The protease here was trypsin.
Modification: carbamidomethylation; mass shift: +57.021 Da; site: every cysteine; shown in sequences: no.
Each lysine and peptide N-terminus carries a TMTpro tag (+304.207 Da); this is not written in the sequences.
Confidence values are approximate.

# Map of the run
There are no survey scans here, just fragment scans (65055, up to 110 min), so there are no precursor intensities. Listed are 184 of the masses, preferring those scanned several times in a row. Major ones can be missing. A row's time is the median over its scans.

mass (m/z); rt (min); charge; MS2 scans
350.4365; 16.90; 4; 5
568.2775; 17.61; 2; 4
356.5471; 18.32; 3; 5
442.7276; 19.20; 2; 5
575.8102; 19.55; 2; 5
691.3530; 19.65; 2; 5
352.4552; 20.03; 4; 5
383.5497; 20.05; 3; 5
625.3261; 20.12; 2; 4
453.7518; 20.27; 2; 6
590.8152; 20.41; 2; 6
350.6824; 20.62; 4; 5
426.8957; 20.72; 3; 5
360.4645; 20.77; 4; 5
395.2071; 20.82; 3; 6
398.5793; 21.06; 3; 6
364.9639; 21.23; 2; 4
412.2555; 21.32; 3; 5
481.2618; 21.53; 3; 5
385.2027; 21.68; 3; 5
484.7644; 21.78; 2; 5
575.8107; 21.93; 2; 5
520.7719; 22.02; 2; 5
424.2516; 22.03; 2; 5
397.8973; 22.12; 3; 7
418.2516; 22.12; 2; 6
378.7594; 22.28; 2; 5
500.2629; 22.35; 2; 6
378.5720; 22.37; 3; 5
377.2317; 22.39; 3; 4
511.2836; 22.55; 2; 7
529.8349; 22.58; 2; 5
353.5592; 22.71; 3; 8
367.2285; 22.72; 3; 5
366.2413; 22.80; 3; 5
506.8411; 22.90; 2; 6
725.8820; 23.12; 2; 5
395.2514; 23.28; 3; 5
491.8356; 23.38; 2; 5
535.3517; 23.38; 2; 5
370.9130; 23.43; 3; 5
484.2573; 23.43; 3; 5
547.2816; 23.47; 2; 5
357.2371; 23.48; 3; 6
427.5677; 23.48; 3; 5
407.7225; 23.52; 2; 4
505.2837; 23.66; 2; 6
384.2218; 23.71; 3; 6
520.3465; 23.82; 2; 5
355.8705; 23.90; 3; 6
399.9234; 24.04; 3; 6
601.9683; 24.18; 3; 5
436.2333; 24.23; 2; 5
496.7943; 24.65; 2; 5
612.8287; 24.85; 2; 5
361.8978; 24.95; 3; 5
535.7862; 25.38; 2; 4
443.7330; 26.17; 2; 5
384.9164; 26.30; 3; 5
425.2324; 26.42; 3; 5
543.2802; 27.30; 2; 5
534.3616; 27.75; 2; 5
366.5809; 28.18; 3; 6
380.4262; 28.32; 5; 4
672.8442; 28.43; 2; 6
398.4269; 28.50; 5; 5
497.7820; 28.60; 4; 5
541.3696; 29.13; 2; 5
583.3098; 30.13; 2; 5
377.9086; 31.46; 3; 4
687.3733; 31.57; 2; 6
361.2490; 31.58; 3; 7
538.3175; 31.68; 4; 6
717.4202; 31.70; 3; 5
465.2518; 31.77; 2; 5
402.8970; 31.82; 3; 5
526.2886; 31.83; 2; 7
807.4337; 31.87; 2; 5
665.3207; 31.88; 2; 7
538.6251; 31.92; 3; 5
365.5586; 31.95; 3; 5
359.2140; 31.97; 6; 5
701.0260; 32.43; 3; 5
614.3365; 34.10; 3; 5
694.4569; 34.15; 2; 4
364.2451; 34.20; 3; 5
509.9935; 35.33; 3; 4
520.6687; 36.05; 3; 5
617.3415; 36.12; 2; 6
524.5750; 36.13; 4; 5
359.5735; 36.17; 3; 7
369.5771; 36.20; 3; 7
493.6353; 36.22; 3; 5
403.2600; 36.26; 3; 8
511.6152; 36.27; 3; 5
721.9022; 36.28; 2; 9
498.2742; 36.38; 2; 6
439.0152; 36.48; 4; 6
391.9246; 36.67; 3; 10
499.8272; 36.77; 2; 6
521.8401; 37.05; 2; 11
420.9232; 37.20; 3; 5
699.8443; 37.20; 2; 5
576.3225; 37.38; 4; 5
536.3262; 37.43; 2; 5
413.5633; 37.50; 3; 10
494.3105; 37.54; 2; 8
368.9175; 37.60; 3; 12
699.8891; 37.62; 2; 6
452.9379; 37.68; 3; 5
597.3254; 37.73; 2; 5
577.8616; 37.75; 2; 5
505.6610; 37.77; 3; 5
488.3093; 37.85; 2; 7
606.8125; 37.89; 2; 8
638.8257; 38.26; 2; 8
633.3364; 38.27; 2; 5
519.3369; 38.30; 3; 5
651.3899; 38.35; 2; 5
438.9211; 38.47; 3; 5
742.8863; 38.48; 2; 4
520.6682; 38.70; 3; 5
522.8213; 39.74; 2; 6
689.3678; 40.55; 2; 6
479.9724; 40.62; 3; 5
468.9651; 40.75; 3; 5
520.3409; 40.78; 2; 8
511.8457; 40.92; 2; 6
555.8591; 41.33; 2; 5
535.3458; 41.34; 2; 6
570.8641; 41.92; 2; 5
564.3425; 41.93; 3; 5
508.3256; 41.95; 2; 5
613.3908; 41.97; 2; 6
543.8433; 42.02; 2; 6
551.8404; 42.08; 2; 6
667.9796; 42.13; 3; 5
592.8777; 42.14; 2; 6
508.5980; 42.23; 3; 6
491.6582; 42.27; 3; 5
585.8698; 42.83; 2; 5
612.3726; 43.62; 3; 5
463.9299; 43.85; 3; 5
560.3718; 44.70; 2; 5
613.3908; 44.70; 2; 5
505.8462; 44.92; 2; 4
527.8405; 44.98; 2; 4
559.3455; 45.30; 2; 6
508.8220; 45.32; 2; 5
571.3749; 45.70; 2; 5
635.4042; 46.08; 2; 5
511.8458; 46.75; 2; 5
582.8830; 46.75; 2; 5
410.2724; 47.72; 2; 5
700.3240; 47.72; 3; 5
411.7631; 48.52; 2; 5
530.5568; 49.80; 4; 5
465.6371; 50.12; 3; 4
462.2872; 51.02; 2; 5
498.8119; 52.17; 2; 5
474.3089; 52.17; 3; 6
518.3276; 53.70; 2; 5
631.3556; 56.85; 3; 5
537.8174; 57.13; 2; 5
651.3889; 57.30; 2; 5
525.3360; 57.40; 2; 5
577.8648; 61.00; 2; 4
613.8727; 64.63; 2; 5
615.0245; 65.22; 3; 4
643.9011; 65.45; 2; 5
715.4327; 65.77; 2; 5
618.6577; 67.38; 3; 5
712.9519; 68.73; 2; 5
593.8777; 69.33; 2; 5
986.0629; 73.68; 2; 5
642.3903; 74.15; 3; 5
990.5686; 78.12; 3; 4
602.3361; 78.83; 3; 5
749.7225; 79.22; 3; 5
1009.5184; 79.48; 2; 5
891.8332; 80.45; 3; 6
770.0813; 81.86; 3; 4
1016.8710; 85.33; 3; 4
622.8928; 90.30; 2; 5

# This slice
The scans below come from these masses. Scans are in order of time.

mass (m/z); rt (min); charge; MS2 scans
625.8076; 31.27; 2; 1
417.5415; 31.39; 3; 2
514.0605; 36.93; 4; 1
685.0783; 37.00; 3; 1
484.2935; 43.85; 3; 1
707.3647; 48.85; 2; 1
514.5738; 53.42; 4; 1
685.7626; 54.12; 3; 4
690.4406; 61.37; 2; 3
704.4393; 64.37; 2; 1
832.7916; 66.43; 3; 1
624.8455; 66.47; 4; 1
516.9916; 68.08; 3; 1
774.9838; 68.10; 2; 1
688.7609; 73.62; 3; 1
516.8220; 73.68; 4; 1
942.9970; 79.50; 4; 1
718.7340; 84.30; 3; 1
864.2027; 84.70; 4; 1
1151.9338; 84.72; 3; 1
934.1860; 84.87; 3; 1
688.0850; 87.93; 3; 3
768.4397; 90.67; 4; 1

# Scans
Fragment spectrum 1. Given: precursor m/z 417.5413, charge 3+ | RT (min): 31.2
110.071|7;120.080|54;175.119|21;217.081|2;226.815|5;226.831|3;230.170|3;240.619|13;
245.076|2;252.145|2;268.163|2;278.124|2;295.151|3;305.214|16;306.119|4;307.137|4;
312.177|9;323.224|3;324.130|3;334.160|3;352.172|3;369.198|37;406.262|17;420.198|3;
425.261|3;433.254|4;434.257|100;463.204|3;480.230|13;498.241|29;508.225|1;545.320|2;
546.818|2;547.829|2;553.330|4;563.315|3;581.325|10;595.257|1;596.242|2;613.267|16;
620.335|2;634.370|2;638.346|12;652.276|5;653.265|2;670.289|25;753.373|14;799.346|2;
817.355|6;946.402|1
Leading candidate: EFGDEGHR
Estimated probability: 99%
Annotated peaks:
110.071 → Imm-H
120.080 → Imm-F
175.119 → y1+
217.081 → int(DE-CO)
240.619 → y4-H2O++
245.076 → int(DE)
295.151 → y2-NH3+
305.214 → tag ion
306.119 → int(EGH-H2O)
307.137 → y5++
312.177 → y2+
324.130 → int(EGH)
352.172 → y3-NH3+
369.198 → y3+
406.262 → a1+
434.257 → b1+
480.230 → y4-H2O+
498.241 → y4+
553.330 → a2+
563.315 → b2-H2O+
581.325 → b2+
595.257 → y5-H2O+
596.242 → y5-NH3+
613.267 → y5+
620.335 → b3-H2O+
638.346 → b3+
652.276 → y6-H2O+
653.265 → y6-NH3+
670.289 → y6+
753.373 → b4+
799.346 → y7-H2O+
817.355 → y7+

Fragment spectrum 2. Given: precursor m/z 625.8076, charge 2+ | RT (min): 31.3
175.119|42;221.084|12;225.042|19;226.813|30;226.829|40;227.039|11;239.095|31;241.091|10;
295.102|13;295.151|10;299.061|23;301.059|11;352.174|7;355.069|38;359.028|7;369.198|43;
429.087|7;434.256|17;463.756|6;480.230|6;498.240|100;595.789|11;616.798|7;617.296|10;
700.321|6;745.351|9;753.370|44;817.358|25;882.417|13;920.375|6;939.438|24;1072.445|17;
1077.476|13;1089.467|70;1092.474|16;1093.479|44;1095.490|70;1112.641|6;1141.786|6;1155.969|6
The same neutral mass as scan 1, in a different charge state and at about the same time. Recurring here: that scan's b1+, b4+, y1+, y3+, y4+ and y7+.
Leading candidate: EFGDEGHR
Estimated probability: 99%
Annotated peaks:
175.119 → y1+
295.151 → y2-NH3+
352.174 → y3-NH3+
369.198 → y3+
434.256 → b1+
480.230 → y4-H2O+
498.240 → y4+
616.798 → precursor-H2O++
617.296 → precursor-NH3++
753.370 → b4+
817.358 → y7+
882.417 → b5+
939.438 → b6+

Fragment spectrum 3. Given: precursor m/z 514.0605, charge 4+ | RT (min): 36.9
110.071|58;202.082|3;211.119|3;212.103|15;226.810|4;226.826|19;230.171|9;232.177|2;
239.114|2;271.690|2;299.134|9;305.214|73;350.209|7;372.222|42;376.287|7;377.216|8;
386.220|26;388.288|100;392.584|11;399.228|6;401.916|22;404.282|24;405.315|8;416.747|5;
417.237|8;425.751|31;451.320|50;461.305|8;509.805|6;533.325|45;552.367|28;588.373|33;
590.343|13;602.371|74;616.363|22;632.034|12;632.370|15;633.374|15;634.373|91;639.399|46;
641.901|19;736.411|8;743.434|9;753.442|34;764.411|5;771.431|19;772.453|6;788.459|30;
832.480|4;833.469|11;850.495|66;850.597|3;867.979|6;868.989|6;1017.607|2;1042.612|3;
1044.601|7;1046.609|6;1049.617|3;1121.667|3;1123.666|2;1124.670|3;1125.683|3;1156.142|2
Leading candidate: VETHKPNSTK
Estimated probability: 99%
Annotated peaks:
110.071 → Imm-H
202.082 → int(NS)
211.119 → int(TH-CO)
212.103 → int(PN)
239.114 → int(TH)
299.134 → int(PNS)
305.214 → tag ion
376.287 → a1+
377.216 → b4-H2O++
386.220 → b4++
401.916 → b5+++
404.282 → b1+
416.747 → y5-H2O++
417.237 → y5-NH3++
425.751 → y5++
451.320 → y1+
509.805 → precursor-NH3++++
533.325 → b2+
552.367 → y2+
602.371 → b5++
616.363 → b3-H2O+
634.373 → b3+
639.399 → y3+
641.901 → y6++
736.411 → y4-NH3+
743.434 → a4+
753.442 → y4+
771.431 → b4+
832.480 → y5-H2O+
833.469 → y5-NH3+
850.495 → y5+

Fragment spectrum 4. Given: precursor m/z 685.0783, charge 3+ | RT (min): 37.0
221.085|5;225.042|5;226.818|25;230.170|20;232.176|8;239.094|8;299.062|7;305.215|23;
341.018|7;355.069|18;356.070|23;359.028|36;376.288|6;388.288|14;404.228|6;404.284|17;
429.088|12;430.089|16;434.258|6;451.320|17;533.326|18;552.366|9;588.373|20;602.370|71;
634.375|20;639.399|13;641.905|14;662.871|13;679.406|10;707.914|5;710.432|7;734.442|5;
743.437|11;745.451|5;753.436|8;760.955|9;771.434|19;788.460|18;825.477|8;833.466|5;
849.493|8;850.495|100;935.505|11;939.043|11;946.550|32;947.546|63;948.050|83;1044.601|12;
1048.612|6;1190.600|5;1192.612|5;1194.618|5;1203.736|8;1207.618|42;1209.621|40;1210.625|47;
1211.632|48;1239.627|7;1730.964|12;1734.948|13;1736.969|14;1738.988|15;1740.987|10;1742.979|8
The same neutral mass as scan 3, in a different charge state and at about the same time. Shared peaks include scan 3's b4+, b5++, y1+, y2+, y3+, y4+, y5+ and y6++.
Leading candidate: VETHKPNSTK
Estimated probability: 99%
Annotated peaks:
305.215 → tag ion
376.288 → a1+
404.284 → b1+
451.320 → y1+
533.326 → b2+
552.366 → y2+
602.370 → b5++
634.375 → b3+
639.399 → y3+
641.905 → y6++
679.406 → precursor-NH3+++
707.914 → b7++
710.432 → y7++
743.437 → a4+
753.436 → y4+
760.955 → y8++
771.434 → b4+
825.477 → y9++
833.466 → y5-NH3+
850.495 → y5+
1203.736 → b5+

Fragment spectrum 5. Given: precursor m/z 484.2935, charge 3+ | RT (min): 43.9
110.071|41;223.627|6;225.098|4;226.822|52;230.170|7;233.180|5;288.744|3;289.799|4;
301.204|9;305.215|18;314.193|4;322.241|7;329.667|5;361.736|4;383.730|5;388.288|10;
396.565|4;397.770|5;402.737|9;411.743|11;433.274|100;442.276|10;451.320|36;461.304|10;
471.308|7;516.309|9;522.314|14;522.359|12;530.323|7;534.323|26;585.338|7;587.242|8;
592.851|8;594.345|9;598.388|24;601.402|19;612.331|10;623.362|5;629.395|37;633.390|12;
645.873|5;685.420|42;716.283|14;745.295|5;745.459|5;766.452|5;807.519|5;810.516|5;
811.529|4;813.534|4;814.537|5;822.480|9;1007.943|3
Leading candidate: QPVHSFK
Estimated probability: 99%
Annotated peaks:
110.071 → Imm-H
225.098 → int(HS)
305.215 → tag ion
383.730 → b4++
402.737 → y4-H2O++
411.743 → y4++
433.274 → b1+
451.320 → y1+
530.323 → b2+
598.388 → y2+
601.402 → a3+
629.395 → b3+
685.420 → y3+
766.452 → b4+
822.480 → y4+

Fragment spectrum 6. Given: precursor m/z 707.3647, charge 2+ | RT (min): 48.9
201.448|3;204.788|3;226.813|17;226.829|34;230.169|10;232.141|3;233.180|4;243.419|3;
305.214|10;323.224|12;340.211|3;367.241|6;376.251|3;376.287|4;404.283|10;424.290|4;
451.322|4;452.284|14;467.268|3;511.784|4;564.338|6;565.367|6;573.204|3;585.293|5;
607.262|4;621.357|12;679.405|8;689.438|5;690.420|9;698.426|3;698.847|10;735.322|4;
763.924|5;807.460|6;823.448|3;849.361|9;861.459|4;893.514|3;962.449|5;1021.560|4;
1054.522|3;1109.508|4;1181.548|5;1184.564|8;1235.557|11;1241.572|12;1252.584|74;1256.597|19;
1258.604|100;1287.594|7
Leading candidate: FLNQCSQGR
Estimated probability: 90%
Annotated peaks:
232.141 → y2+
305.214 → tag ion
424.290 → a1+
452.284 → b1+
565.367 → b2+
607.262 → y5+
679.405 → b3+
698.847 → precursor-NH3++
735.322 → y6+
807.460 → b4+
849.361 → y7+
962.449 → y8+
1054.522 → b6+

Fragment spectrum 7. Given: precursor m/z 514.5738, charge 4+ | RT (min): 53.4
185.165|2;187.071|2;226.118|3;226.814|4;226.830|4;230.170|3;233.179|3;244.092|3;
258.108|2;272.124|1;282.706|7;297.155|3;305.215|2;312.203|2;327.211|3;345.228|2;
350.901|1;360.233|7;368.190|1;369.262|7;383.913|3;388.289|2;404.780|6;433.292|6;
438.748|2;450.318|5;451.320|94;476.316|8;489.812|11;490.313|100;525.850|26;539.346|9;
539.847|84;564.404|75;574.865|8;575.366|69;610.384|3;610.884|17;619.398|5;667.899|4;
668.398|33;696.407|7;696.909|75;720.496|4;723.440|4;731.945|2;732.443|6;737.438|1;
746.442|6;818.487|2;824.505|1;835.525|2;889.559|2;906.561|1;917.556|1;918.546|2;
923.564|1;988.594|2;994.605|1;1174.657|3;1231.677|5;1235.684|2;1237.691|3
Leading candidate: KAGNVAADGVIK
Estimated probability: 99%
Annotated peaks:
187.071 → int(AD)
244.092 → int(ADG)
258.108 → int(AAD)
272.124 → int(DGV)
282.706 → y2++
305.215 → tag ion
369.262 → b1++
404.780 → b2++
433.292 → b3++
451.320 → y1+
490.313 → b4++
539.847 → b5++
564.404 → y2+
575.366 → b6++
610.884 → b7++
668.398 → b8++
696.909 → b9++
720.496 → y4+
737.438 → b10-H2O++
746.442 → b10++
818.487 → y5-NH3+
835.525 → y5+
906.561 → y6+

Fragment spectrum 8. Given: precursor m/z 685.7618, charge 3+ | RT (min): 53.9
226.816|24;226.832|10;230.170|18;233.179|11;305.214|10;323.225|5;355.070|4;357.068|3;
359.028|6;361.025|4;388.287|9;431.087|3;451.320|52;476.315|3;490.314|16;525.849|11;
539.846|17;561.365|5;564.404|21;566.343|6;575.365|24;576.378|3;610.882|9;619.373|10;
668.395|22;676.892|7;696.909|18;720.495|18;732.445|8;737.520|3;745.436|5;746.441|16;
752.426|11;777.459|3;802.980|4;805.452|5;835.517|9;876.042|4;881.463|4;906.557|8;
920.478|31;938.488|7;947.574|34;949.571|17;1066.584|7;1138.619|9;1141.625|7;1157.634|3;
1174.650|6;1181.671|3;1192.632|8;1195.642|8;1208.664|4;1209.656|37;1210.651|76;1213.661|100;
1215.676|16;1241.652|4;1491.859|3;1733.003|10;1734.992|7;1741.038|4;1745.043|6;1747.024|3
The same neutral mass as scan 7, at another charge and at about the same time. Recurring here: that scan's b8++, b9++, b10++, y1+, y2+, y4+, y5+ and y6+.
Leading candidate: KAGNVAADGVIK
Estimated probability: 99%
Annotated peaks:
305.214 → tag ion
451.320 → y1+
490.314 → b4++
539.846 → b5++
564.404 → y2+
575.365 → b6++
610.882 → b7++
668.395 → b8++
696.909 → b9++
720.495 → y4+
737.520 → b1+
746.441 → b10++
802.980 → b11++
835.517 → y5+
906.557 → y6+
1491.859 → b10+

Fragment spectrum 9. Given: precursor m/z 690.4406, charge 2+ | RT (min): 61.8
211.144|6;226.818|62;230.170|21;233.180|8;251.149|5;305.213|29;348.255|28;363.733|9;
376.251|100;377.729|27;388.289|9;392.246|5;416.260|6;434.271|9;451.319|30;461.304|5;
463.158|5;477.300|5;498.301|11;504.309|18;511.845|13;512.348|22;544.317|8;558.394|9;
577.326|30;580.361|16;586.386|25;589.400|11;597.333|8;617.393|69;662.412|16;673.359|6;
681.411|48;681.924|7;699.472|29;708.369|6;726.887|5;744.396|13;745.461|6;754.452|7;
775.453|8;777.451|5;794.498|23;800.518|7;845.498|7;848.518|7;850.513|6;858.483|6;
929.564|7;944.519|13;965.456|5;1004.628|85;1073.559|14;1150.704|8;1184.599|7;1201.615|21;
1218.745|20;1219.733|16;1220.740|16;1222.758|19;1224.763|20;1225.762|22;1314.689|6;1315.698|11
Leading candidate: APLITEK
Estimated probability: 98%
Annotated peaks:
305.213 → tag ion
348.255 → a1+
376.251 → b1+
451.319 → y1+
558.394 → a3+
580.361 → y2+
586.386 → b3+
681.411 → y3+
681.924 → precursor-NH3++
699.472 → b4+
794.498 → y4+
800.518 → b5+
929.564 → b6+
1004.628 → y6+
Probably co-isolated: AAGLHLQESIAEQGALR, charge 3, m/z 690.05; its peaks: y4+ 416.260, b3+ 504.309, y5+ 544.317, b4+ 617.393, y6+ 673.359, y7+ 744.396, b5+ 754.452, y9+ 944.519, y10+ 1073.559, y11+ 1201.615

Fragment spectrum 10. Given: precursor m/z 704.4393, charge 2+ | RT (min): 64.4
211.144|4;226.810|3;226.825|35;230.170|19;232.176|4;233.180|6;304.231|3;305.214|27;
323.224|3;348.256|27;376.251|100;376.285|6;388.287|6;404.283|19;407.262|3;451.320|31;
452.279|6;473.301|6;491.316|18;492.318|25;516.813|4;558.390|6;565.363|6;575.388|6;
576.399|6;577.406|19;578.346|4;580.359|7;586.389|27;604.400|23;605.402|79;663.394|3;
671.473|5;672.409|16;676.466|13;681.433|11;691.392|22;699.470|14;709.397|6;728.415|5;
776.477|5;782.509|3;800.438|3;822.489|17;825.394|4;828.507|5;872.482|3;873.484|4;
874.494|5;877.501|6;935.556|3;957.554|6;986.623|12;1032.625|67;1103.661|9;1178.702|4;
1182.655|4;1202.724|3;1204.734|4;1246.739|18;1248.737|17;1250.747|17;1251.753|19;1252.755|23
Relative to scan 9, this peptide measures about 28.00 Da heavier. Recurring here: that scan's b1+, b3+, b4+, y1+ and y2+. Moved by the same mass: scan 9's b5+ to 828.507, b6+ to 957.554, y3+ to 709.397, y4+ to 822.489, y6+ to 1032.625.
Leading candidate: APLIT(+27.99)EK
Estimated probability: 90%
Annotated peaks:
305.214 → tag ion
348.256 → a1+
376.251 → b1+
451.320 → y1+
473.301 → b2+
516.813 → y6++
558.390 → a3+
580.359 → y2+
586.389 → b3+
671.473 → a4+
691.392 → y3-H2O+
699.470 → b4+
709.397 → y3+
822.489 → y4+
828.507 → b5+
935.556 → y5+
957.554 → b6+
1032.625 → y6+

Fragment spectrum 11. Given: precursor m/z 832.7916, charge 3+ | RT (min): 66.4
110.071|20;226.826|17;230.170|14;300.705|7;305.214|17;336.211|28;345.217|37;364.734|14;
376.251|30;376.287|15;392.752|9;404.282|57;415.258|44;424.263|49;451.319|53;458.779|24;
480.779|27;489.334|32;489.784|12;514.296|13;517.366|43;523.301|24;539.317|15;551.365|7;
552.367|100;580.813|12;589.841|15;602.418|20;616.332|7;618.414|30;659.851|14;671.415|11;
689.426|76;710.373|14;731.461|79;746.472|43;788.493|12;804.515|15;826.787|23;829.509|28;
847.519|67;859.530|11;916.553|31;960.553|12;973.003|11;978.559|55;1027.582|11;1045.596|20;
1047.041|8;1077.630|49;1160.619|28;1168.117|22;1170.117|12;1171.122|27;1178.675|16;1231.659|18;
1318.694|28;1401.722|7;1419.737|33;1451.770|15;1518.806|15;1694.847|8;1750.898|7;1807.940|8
Leading candidate: VLTQTMVTSADEGGLHTK
Estimated probability: 99%
Annotated peaks:
110.071 → Imm-H
305.214 → tag ion
336.211 → y3-H2O++
345.217 → y3++
376.287 → a1+
392.752 → y4-H2O++
404.282 → b1+
451.319 → y1+
458.779 → y6++
514.296 → y7-H2O++
517.366 → b2+
523.301 → y7++
552.367 → y2+
580.813 → y8++
616.332 → y9++
618.414 → b3+
659.851 → y10++
671.415 → y3-H2O+
689.426 → y3+
710.373 → y11++
746.472 → b4+
826.787 → precursor-H2O+++
829.509 → b5-H2O+
847.519 → b5+
859.530 → y5+
916.553 → y6+
960.553 → b6-H2O+
973.003 → b16++
978.559 → b6+
1027.582 → y7-H2O+
1045.596 → y7+
1047.041 → y17++
1077.630 → b7+
1160.619 → y8+
1178.675 → b8+
1231.659 → y9+
1318.694 → y10+
1401.722 → y11-H2O+
1419.737 → y11+
1451.770 → b11+
1518.806 → y12+
1694.847 → b14+
1750.898 → y14+
1807.940 → b15+

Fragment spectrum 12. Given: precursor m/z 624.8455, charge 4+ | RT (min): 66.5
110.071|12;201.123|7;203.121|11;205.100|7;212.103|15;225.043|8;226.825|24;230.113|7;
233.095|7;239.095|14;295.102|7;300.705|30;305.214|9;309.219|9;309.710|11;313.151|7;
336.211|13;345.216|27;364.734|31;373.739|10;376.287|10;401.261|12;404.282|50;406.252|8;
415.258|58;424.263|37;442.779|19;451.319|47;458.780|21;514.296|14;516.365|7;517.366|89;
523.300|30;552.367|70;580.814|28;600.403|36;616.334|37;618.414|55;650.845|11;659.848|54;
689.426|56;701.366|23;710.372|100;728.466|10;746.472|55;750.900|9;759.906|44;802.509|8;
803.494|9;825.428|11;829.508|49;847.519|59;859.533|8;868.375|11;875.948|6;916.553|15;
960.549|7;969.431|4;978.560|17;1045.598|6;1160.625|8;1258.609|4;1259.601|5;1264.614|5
The same neutral mass as scan 11, in a different charge state and at about the same time. The peaks in common include that scan's y6++, y7+, y7++, y8+, y8++, y9++, y10++ and y11++.
Leading candidate: VLTQTMVTSADEGGLHTK
Estimated probability: 99%
Annotated peaks:
110.071 → Imm-H
201.123 → int(VT)
205.100 → int(TM-CO)
212.103 → int(TQ-H2O)
230.113 → int(TQ)
233.095 → int(TM)
305.214 → tag ion
336.211 → y3-H2O++
345.216 → y3++
376.287 → a1+
404.282 → b1+
451.319 → y1+
458.780 → y6++
514.296 → y7-H2O++
517.366 → b2+
523.300 → y7++
552.367 → y2+
580.814 → y8++
600.403 → b3-H2O+
616.334 → y9++
618.414 → b3+
650.845 → y10-H2O++
659.848 → y10++
689.426 → y3+
701.366 → y11-H2O++
710.372 → y11++
728.466 → b4-H2O+
746.472 → b4+
750.900 → y12-H2O++
759.906 → y12++
802.509 → y4+
825.428 → y13++
829.508 → b5-H2O+
847.519 → b5+
859.533 → y5+
875.948 → y14++
916.553 → y6+
960.549 → b6-H2O+
978.560 → b6+
1045.598 → y7+
1160.625 → y8+

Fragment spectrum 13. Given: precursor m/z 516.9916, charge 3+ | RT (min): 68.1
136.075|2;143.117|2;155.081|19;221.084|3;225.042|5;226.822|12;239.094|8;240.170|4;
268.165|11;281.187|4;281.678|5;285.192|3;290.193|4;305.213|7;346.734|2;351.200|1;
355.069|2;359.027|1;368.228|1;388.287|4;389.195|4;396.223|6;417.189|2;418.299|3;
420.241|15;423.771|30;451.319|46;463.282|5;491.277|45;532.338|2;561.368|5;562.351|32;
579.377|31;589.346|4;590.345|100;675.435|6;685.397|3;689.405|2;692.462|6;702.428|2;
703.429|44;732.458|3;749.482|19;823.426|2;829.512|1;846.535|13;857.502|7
Leading candidate: DAVIPGLQK
Estimated probability: 50%
Also possible: DAVIPGIQK (50%)
The sequence fits with Ile and with Leu.
Annotated peaks, taking the likeliest candidate:
155.081 → int(PG)
268.165 → int(IPG)
281.678 → y2-NH3++
290.193 → y2++
305.213 → tag ion
346.734 → y3++
396.223 → int(PGLQ)
420.241 → b1+
423.771 → y5++
451.319 → y1+
463.282 → a2+
491.277 → b2+
561.368 → y2-H2O+
562.351 → a3+
579.377 → y2+
590.345 → b3+
675.435 → y3-NH3+
692.462 → y3+
703.429 → b4+
732.458 → y4-NH3+
749.482 → y4+
829.512 → y5-NH3+
846.535 → y5+
857.502 → b6+

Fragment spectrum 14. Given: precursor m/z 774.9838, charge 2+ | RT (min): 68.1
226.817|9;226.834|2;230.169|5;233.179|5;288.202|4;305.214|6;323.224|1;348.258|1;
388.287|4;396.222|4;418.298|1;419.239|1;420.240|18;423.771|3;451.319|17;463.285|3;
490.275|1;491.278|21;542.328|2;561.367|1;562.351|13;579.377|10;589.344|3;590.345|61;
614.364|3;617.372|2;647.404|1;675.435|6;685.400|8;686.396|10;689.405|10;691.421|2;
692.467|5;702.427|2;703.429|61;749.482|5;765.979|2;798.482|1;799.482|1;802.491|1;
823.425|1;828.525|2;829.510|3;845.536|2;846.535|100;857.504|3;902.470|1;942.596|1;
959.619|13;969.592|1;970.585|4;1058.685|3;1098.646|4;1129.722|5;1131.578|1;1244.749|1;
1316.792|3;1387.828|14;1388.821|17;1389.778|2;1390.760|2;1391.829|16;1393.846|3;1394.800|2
Leading candidate: DAVIPGLQK
Estimated probability: 50%
Also possible: DAVIPGIQK (50%)
The sequence fits with Ile and with Leu.
Annotated peaks, taking the likeliest candidate:
305.214 → tag ion
396.222 → int(PGLQ)
420.240 → b1+
423.771 → y5++
451.319 → y1+
463.285 → a2+
491.278 → b2+
561.367 → y2-H2O+
562.351 → a3+
579.377 → y2+
590.345 → b3+
675.435 → y3-NH3+
692.467 → y3+
703.429 → b4+
749.482 → y4+
765.979 → precursor-H2O++
829.510 → y5-NH3+
846.535 → y5+
857.504 → b6+
942.596 → y6-NH3+
959.619 → y6+
970.585 → b7+
1058.685 → y7+
1098.646 → b8+
1129.722 → y8+

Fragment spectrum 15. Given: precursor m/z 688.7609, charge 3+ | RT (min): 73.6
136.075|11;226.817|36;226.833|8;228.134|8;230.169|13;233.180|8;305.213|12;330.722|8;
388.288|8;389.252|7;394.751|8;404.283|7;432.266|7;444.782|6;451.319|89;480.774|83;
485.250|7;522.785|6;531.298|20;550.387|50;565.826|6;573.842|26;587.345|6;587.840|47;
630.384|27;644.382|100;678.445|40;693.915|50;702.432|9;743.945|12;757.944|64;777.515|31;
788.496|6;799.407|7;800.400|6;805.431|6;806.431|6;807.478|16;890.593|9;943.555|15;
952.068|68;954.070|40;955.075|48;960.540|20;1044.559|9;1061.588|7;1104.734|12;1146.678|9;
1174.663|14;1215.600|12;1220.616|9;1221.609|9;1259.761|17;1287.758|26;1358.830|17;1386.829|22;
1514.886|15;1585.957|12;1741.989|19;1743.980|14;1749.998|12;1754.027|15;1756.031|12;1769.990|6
Leading candidate: VLRDGDTLLVQVK
Estimated probability: 99%
Annotated peaks:
228.134 → int(VQ)
305.213 → tag ion
394.751 → b4++
404.283 → b1+
451.319 → y1+
480.774 → b6++
522.785 → b7-NH3++
531.298 → b7++
550.387 → y2+
587.840 → b8++
630.384 → y9-NH3++
644.382 → b9++
678.445 → y3+
693.915 → b10++
757.944 → b11++
777.515 → y4+
788.496 → b4+
807.478 → b12++
890.593 → y5+
960.540 → b6+
1044.559 → b7-NH3+
1061.588 → b7+
1104.734 → y7+
1146.678 → a8+
1174.663 → b8+
1259.761 → y9-NH3+
1287.758 → b9+
1358.830 → a10+
1386.829 → b10+
1514.886 → b11+

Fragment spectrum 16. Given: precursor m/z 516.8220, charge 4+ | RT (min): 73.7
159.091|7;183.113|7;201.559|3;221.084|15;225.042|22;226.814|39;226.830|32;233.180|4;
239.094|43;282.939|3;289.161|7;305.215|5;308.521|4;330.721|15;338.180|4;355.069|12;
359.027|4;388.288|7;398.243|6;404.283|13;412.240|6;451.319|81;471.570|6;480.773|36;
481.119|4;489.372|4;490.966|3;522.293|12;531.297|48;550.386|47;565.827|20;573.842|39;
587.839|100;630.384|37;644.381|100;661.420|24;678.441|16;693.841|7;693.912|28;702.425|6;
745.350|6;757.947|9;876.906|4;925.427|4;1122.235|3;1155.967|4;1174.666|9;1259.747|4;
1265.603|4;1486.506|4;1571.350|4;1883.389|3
The same neutral mass as scan 15, at another charge and at about the same time. The peaks in common include scan 15's b8+, b8++, b9++, b10++, b11++, y1+, y2+ and y3+.
Leading candidate: VLRDGDTLLVQVK
Estimated probability: 99%
Annotated peaks:
305.215 → tag ion
404.283 → b1+
451.319 → y1+
480.773 → b6++
489.372 → a2+
522.293 → b7-H2O++
531.297 → b7++
550.386 → y2+
587.839 → b8++
630.384 → y9-NH3++
644.381 → b9++
661.420 → y3-NH3+
678.441 → y3+
693.912 → b10++
757.947 → b11++
1174.666 → b8+
1259.747 → y9-NH3+

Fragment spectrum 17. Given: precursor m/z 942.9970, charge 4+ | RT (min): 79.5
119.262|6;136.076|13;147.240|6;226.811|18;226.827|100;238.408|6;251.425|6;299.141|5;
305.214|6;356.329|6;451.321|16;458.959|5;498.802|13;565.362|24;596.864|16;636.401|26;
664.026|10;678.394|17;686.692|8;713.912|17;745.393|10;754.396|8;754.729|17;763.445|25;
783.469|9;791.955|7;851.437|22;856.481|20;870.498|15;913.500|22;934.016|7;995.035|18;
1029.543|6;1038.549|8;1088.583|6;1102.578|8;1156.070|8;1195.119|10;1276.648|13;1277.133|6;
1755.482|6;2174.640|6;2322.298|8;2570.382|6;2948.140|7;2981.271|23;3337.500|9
Leading candidate: DSGKPVYAVGENYSQGQYYLASFANK
Estimated probability: 99%
Annotated peaks:
136.076 → Imm-Y
305.214 → tag ion
451.321 → y1+
498.802 → b4++
565.362 → y2+
596.864 → b6++
636.401 → y3+
678.394 → b7++
713.912 → b8++
763.445 → b9++
783.469 → y4+
791.955 → b10++
856.481 → b11++
870.498 → y5+
913.500 → b12++
995.035 → b13++
1029.543 → b14-H2O++
1038.549 → b14++
1102.578 → b15++
1195.119 → b17++
1276.648 → b18++

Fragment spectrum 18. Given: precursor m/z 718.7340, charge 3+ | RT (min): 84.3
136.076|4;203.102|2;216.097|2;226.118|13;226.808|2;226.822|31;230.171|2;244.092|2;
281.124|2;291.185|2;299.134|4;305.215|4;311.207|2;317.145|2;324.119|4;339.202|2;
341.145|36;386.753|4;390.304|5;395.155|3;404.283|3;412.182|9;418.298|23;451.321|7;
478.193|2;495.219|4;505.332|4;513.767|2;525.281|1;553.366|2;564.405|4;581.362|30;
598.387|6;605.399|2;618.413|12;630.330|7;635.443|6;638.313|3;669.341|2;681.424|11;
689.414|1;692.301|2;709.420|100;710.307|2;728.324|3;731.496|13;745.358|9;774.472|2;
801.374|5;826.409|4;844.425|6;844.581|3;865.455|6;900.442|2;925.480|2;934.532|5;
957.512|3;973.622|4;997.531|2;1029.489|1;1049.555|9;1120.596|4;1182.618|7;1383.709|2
Leading candidate: VFCDVTNLEHALK
Estimated probability: 90%
Annotated peaks:
305.215 → tag ion
386.753 → y4++
404.283 → b1+
451.321 → y1+
564.405 → y2+
618.413 → y3-NH3+
635.443 → y3+
826.409 → b4+
925.480 → b5+

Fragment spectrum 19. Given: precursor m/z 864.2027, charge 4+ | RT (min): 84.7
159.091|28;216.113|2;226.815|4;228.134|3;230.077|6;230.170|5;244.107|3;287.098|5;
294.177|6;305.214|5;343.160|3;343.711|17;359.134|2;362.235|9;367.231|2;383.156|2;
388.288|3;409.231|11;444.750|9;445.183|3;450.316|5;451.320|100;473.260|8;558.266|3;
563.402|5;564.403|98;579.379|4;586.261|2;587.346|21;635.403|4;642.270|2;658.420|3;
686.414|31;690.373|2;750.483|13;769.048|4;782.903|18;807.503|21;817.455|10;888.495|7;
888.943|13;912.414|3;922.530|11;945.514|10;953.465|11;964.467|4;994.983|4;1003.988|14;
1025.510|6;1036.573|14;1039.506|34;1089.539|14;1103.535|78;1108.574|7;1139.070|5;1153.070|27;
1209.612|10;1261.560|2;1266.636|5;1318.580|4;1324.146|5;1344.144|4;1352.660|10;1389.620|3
Leading candidate: GPQVMAGYWNRPDETAQVLNDGWLK
Estimated probability: 99%
Annotated peaks:
159.091 → Imm-W
216.113 → int(GW-CO)
228.134 → int(QV)
230.077 → int(ND)
244.107 → int(GW)
287.098 → int(NDG)
305.214 → tag ion
343.160 → int(LND)
359.134 → int(DGW)
362.235 → b1+
367.231 → y3-NH3++
451.320 → y1+
564.403 → y2+
587.346 → b3+
642.270 → int(PDETAQ)
658.420 → a4+
686.414 → b4+
750.483 → y3+
782.903 → b11++
807.503 → y4+
817.455 → b5+
888.495 → b6+
888.943 → b13++
922.530 → y5+
945.514 → b7+
953.465 → b14++
994.983 → b15-H2O++
1003.988 → b15++
1036.573 → y6+
1039.506 → b16++
1103.535 → b17++
1108.574 → b8+
1153.070 → b18++
1209.612 → b19++
1266.636 → b20++
1324.146 → b21++
1344.144 → b22-NH3++
1352.660 → b22++

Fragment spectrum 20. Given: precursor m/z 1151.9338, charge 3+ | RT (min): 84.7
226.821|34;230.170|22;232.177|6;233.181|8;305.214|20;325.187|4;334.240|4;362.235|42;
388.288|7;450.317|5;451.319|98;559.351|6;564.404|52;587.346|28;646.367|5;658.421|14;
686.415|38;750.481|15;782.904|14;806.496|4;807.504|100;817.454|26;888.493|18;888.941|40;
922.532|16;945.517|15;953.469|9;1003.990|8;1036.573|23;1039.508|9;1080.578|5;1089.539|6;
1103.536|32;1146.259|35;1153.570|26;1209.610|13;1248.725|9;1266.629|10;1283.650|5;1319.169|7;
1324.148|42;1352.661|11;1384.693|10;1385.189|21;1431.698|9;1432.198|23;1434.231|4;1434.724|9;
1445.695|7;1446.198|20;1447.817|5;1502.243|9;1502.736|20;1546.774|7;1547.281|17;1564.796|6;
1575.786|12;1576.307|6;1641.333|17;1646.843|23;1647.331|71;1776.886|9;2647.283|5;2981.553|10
The same neutral mass as scan 19, at another charge and at about the same time. The peaks in common include scan 19's b21++, b22++, y1+, y2+, y3+, y4+, y5+ and y6+.
Leading candidate: GPQVMAGYWNRPDETAQVLNDGWLK
Estimated probability: 99%
Annotated peaks:
305.214 → tag ion
325.187 → int(PQV)
334.240 → a1+
362.235 → b1+
451.319 → y1+
559.351 → a3+
564.404 → y2+
587.346 → b3+
658.421 → a4+
686.415 → b4+
750.481 → y3+
782.904 → b11++
807.504 → y4+
817.454 → b5+
888.493 → b6+
888.941 → b13++
922.532 → y5+
945.517 → b7+
953.469 → b14++
1003.990 → b15++
1036.573 → y6+
1039.508 → b16++
1080.578 → y16++
1103.536 → b17++
1146.259 → precursor-NH3+++
1209.610 → b19++
1248.725 → y8+
1266.629 → b20++
1283.650 → y19++
1319.169 → y20++
1324.148 → b21++
1352.661 → b22++
1384.693 → y21++
1385.189 → y21++ isotope
1434.231 → y22++
1434.724 → y22++ isotope
1445.695 → b23++
1446.198 → b23++ isotope
1447.817 → y10+
1502.243 → b24++
1502.736 → b24++ isotope
1546.774 → y24++
1547.281 → y24++ isotope
1564.796 → b11+
1776.886 → b13+
2647.283 → b21+

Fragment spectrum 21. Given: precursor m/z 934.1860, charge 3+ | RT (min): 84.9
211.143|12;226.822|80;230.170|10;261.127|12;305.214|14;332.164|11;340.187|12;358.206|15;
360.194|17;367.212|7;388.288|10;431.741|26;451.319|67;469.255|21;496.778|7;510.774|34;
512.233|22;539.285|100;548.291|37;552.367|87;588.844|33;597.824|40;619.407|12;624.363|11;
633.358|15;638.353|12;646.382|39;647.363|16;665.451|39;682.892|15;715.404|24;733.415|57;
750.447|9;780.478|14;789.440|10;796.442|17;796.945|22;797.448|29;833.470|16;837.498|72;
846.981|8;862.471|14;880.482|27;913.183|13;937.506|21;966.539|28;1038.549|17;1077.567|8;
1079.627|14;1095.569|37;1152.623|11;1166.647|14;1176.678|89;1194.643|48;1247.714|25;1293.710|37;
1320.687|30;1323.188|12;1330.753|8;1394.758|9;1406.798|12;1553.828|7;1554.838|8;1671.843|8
Leading candidate: GGNLSFGTGVVIM(+15.99)APLEGDITK
Estimated probability: 99%
Annotated peaks:
211.143 → int(PL)
261.127 → int(IM(+15.99))
305.214 → tag ion
332.164 → int(IM(+15.99)A)
340.187 → int(PLE)
360.194 → int(VIM(+15.99))
451.319 → y1+
512.233 → int(PLEGD)
552.367 → y2+
588.844 → y8++
624.363 → y9++
646.382 → b4+
665.451 → y3+
715.404 → b5-H2O+
733.415 → b5+
780.478 → y4+
837.498 → y5+
862.471 → b6-H2O+
880.482 → b6+
937.506 → b7+
966.539 → y6+
1038.549 → b8+
1077.567 → b9-H2O+
1079.627 → y7+
1095.569 → b9+
1166.647 → a10+
1176.678 → y8+
1194.643 → b10+
1247.714 → y9+
1293.710 → b11+
1330.753 → y10-CH4SO+
1394.758 → y10+
1406.798 → b12+
1553.828 → b13+
1554.838 → b13+ isotope

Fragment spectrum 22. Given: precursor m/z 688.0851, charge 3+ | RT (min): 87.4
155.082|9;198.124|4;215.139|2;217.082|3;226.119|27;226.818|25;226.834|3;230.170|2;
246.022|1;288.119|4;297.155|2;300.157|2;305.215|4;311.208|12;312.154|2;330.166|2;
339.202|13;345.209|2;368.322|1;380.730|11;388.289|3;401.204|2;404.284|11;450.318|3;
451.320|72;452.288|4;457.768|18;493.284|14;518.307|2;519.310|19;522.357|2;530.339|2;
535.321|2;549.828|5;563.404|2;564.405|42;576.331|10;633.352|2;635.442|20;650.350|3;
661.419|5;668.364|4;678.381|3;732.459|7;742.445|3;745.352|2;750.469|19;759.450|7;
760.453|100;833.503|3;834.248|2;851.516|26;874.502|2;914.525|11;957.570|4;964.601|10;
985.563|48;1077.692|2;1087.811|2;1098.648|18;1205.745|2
Leading candidate: VN(+0.98)GIAPGAILTDALK
Estimated probability: 99%
Annotated peaks:
155.082 → int(PG)
215.139 → int(LT)
217.082 → int(TD)
226.119 → int(APG)
288.119 → int(TDA)
297.155 → int(APGA)
300.157 → int(DAL)
305.215 → tag ion
312.154 → int(LTD-H2O)
330.166 → int(LTD)
339.202 → int(GIAP)
401.204 → int(LTDA)
404.284 → b1+
451.320 → y1+
452.288 → int(PGAIL)
519.310 → b2+
530.339 → y7-H2O++
564.405 → y2+
576.331 → b3+
635.442 → y3+
732.459 → y4-H2O+
742.445 → b5-H2O+
750.469 → y4+
760.453 → b5+
833.503 → y5-H2O+
851.516 → y5+
914.525 → b7+
957.570 → a8+
964.601 → y6+
985.563 → b8+
1077.692 → y7+
1098.648 → b9+
1205.745 → y9+

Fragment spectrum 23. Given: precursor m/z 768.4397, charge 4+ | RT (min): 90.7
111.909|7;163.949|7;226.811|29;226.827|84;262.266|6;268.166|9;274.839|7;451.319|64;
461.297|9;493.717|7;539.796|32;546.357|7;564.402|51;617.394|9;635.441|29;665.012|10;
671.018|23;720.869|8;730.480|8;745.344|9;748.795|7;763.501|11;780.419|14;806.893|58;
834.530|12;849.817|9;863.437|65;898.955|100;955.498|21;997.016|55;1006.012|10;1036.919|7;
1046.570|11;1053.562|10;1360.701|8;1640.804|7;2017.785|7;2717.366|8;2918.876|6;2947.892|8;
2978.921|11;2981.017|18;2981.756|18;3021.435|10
Leading candidate: QINDTLGHQEGDLAITLLAQAIK
Estimated probability: 99%
Annotated peaks:
451.319 → y1+
546.357 → b2+
564.402 → y2+
635.441 → y3+
720.869 → b10++
763.501 → y4+
806.893 → b12++
834.530 → y5+
863.437 → b13++
898.955 → b14++
955.498 → b15++
997.016 → b16-H2O++
1006.012 → b16++
1046.570 → b7+
1053.562 → b17-H2O++

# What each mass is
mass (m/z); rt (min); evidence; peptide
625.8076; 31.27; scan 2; EFGDEGHR
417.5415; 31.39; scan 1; EFGDEGHR
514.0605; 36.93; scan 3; VETHKPNSTK
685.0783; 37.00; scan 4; VETHKPNSTK
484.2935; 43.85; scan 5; QPVHSFK
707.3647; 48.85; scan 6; FLNQCSQGR
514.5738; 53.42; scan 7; KAGNVAADGVIK
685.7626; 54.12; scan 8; KAGNVAADGVIK
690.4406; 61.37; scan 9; APLITEK
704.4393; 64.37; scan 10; APLIT(+27.99)EK
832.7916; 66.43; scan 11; VLTQTMVTSADEGGLHTK
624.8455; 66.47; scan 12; VLTQTMVTSADEGGLHTK
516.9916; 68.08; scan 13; DAVIPGLQK (I or L uncertain)
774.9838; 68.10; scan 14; DAVIPGLQK (I or L uncertain)
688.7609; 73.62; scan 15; VLRDGDTLLVQVK
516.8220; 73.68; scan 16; VLRDGDTLLVQVK
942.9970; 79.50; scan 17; DSGKPVYAVGENYSQGQYYLASFANK
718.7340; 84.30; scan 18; VFCDVTNLEHALK
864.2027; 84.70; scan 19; GPQVMAGYWNRPDETAQVLNDGWLK
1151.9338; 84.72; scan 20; GPQVMAGYWNRPDETAQVLNDGWLK
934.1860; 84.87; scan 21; GGNLSFGTGVVIM(+15.99)APLEGDITK
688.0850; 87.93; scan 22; VN(+0.98)GIAPGAILTDALK
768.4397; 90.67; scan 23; QINDTLGHQEGDLAITLLAQAIK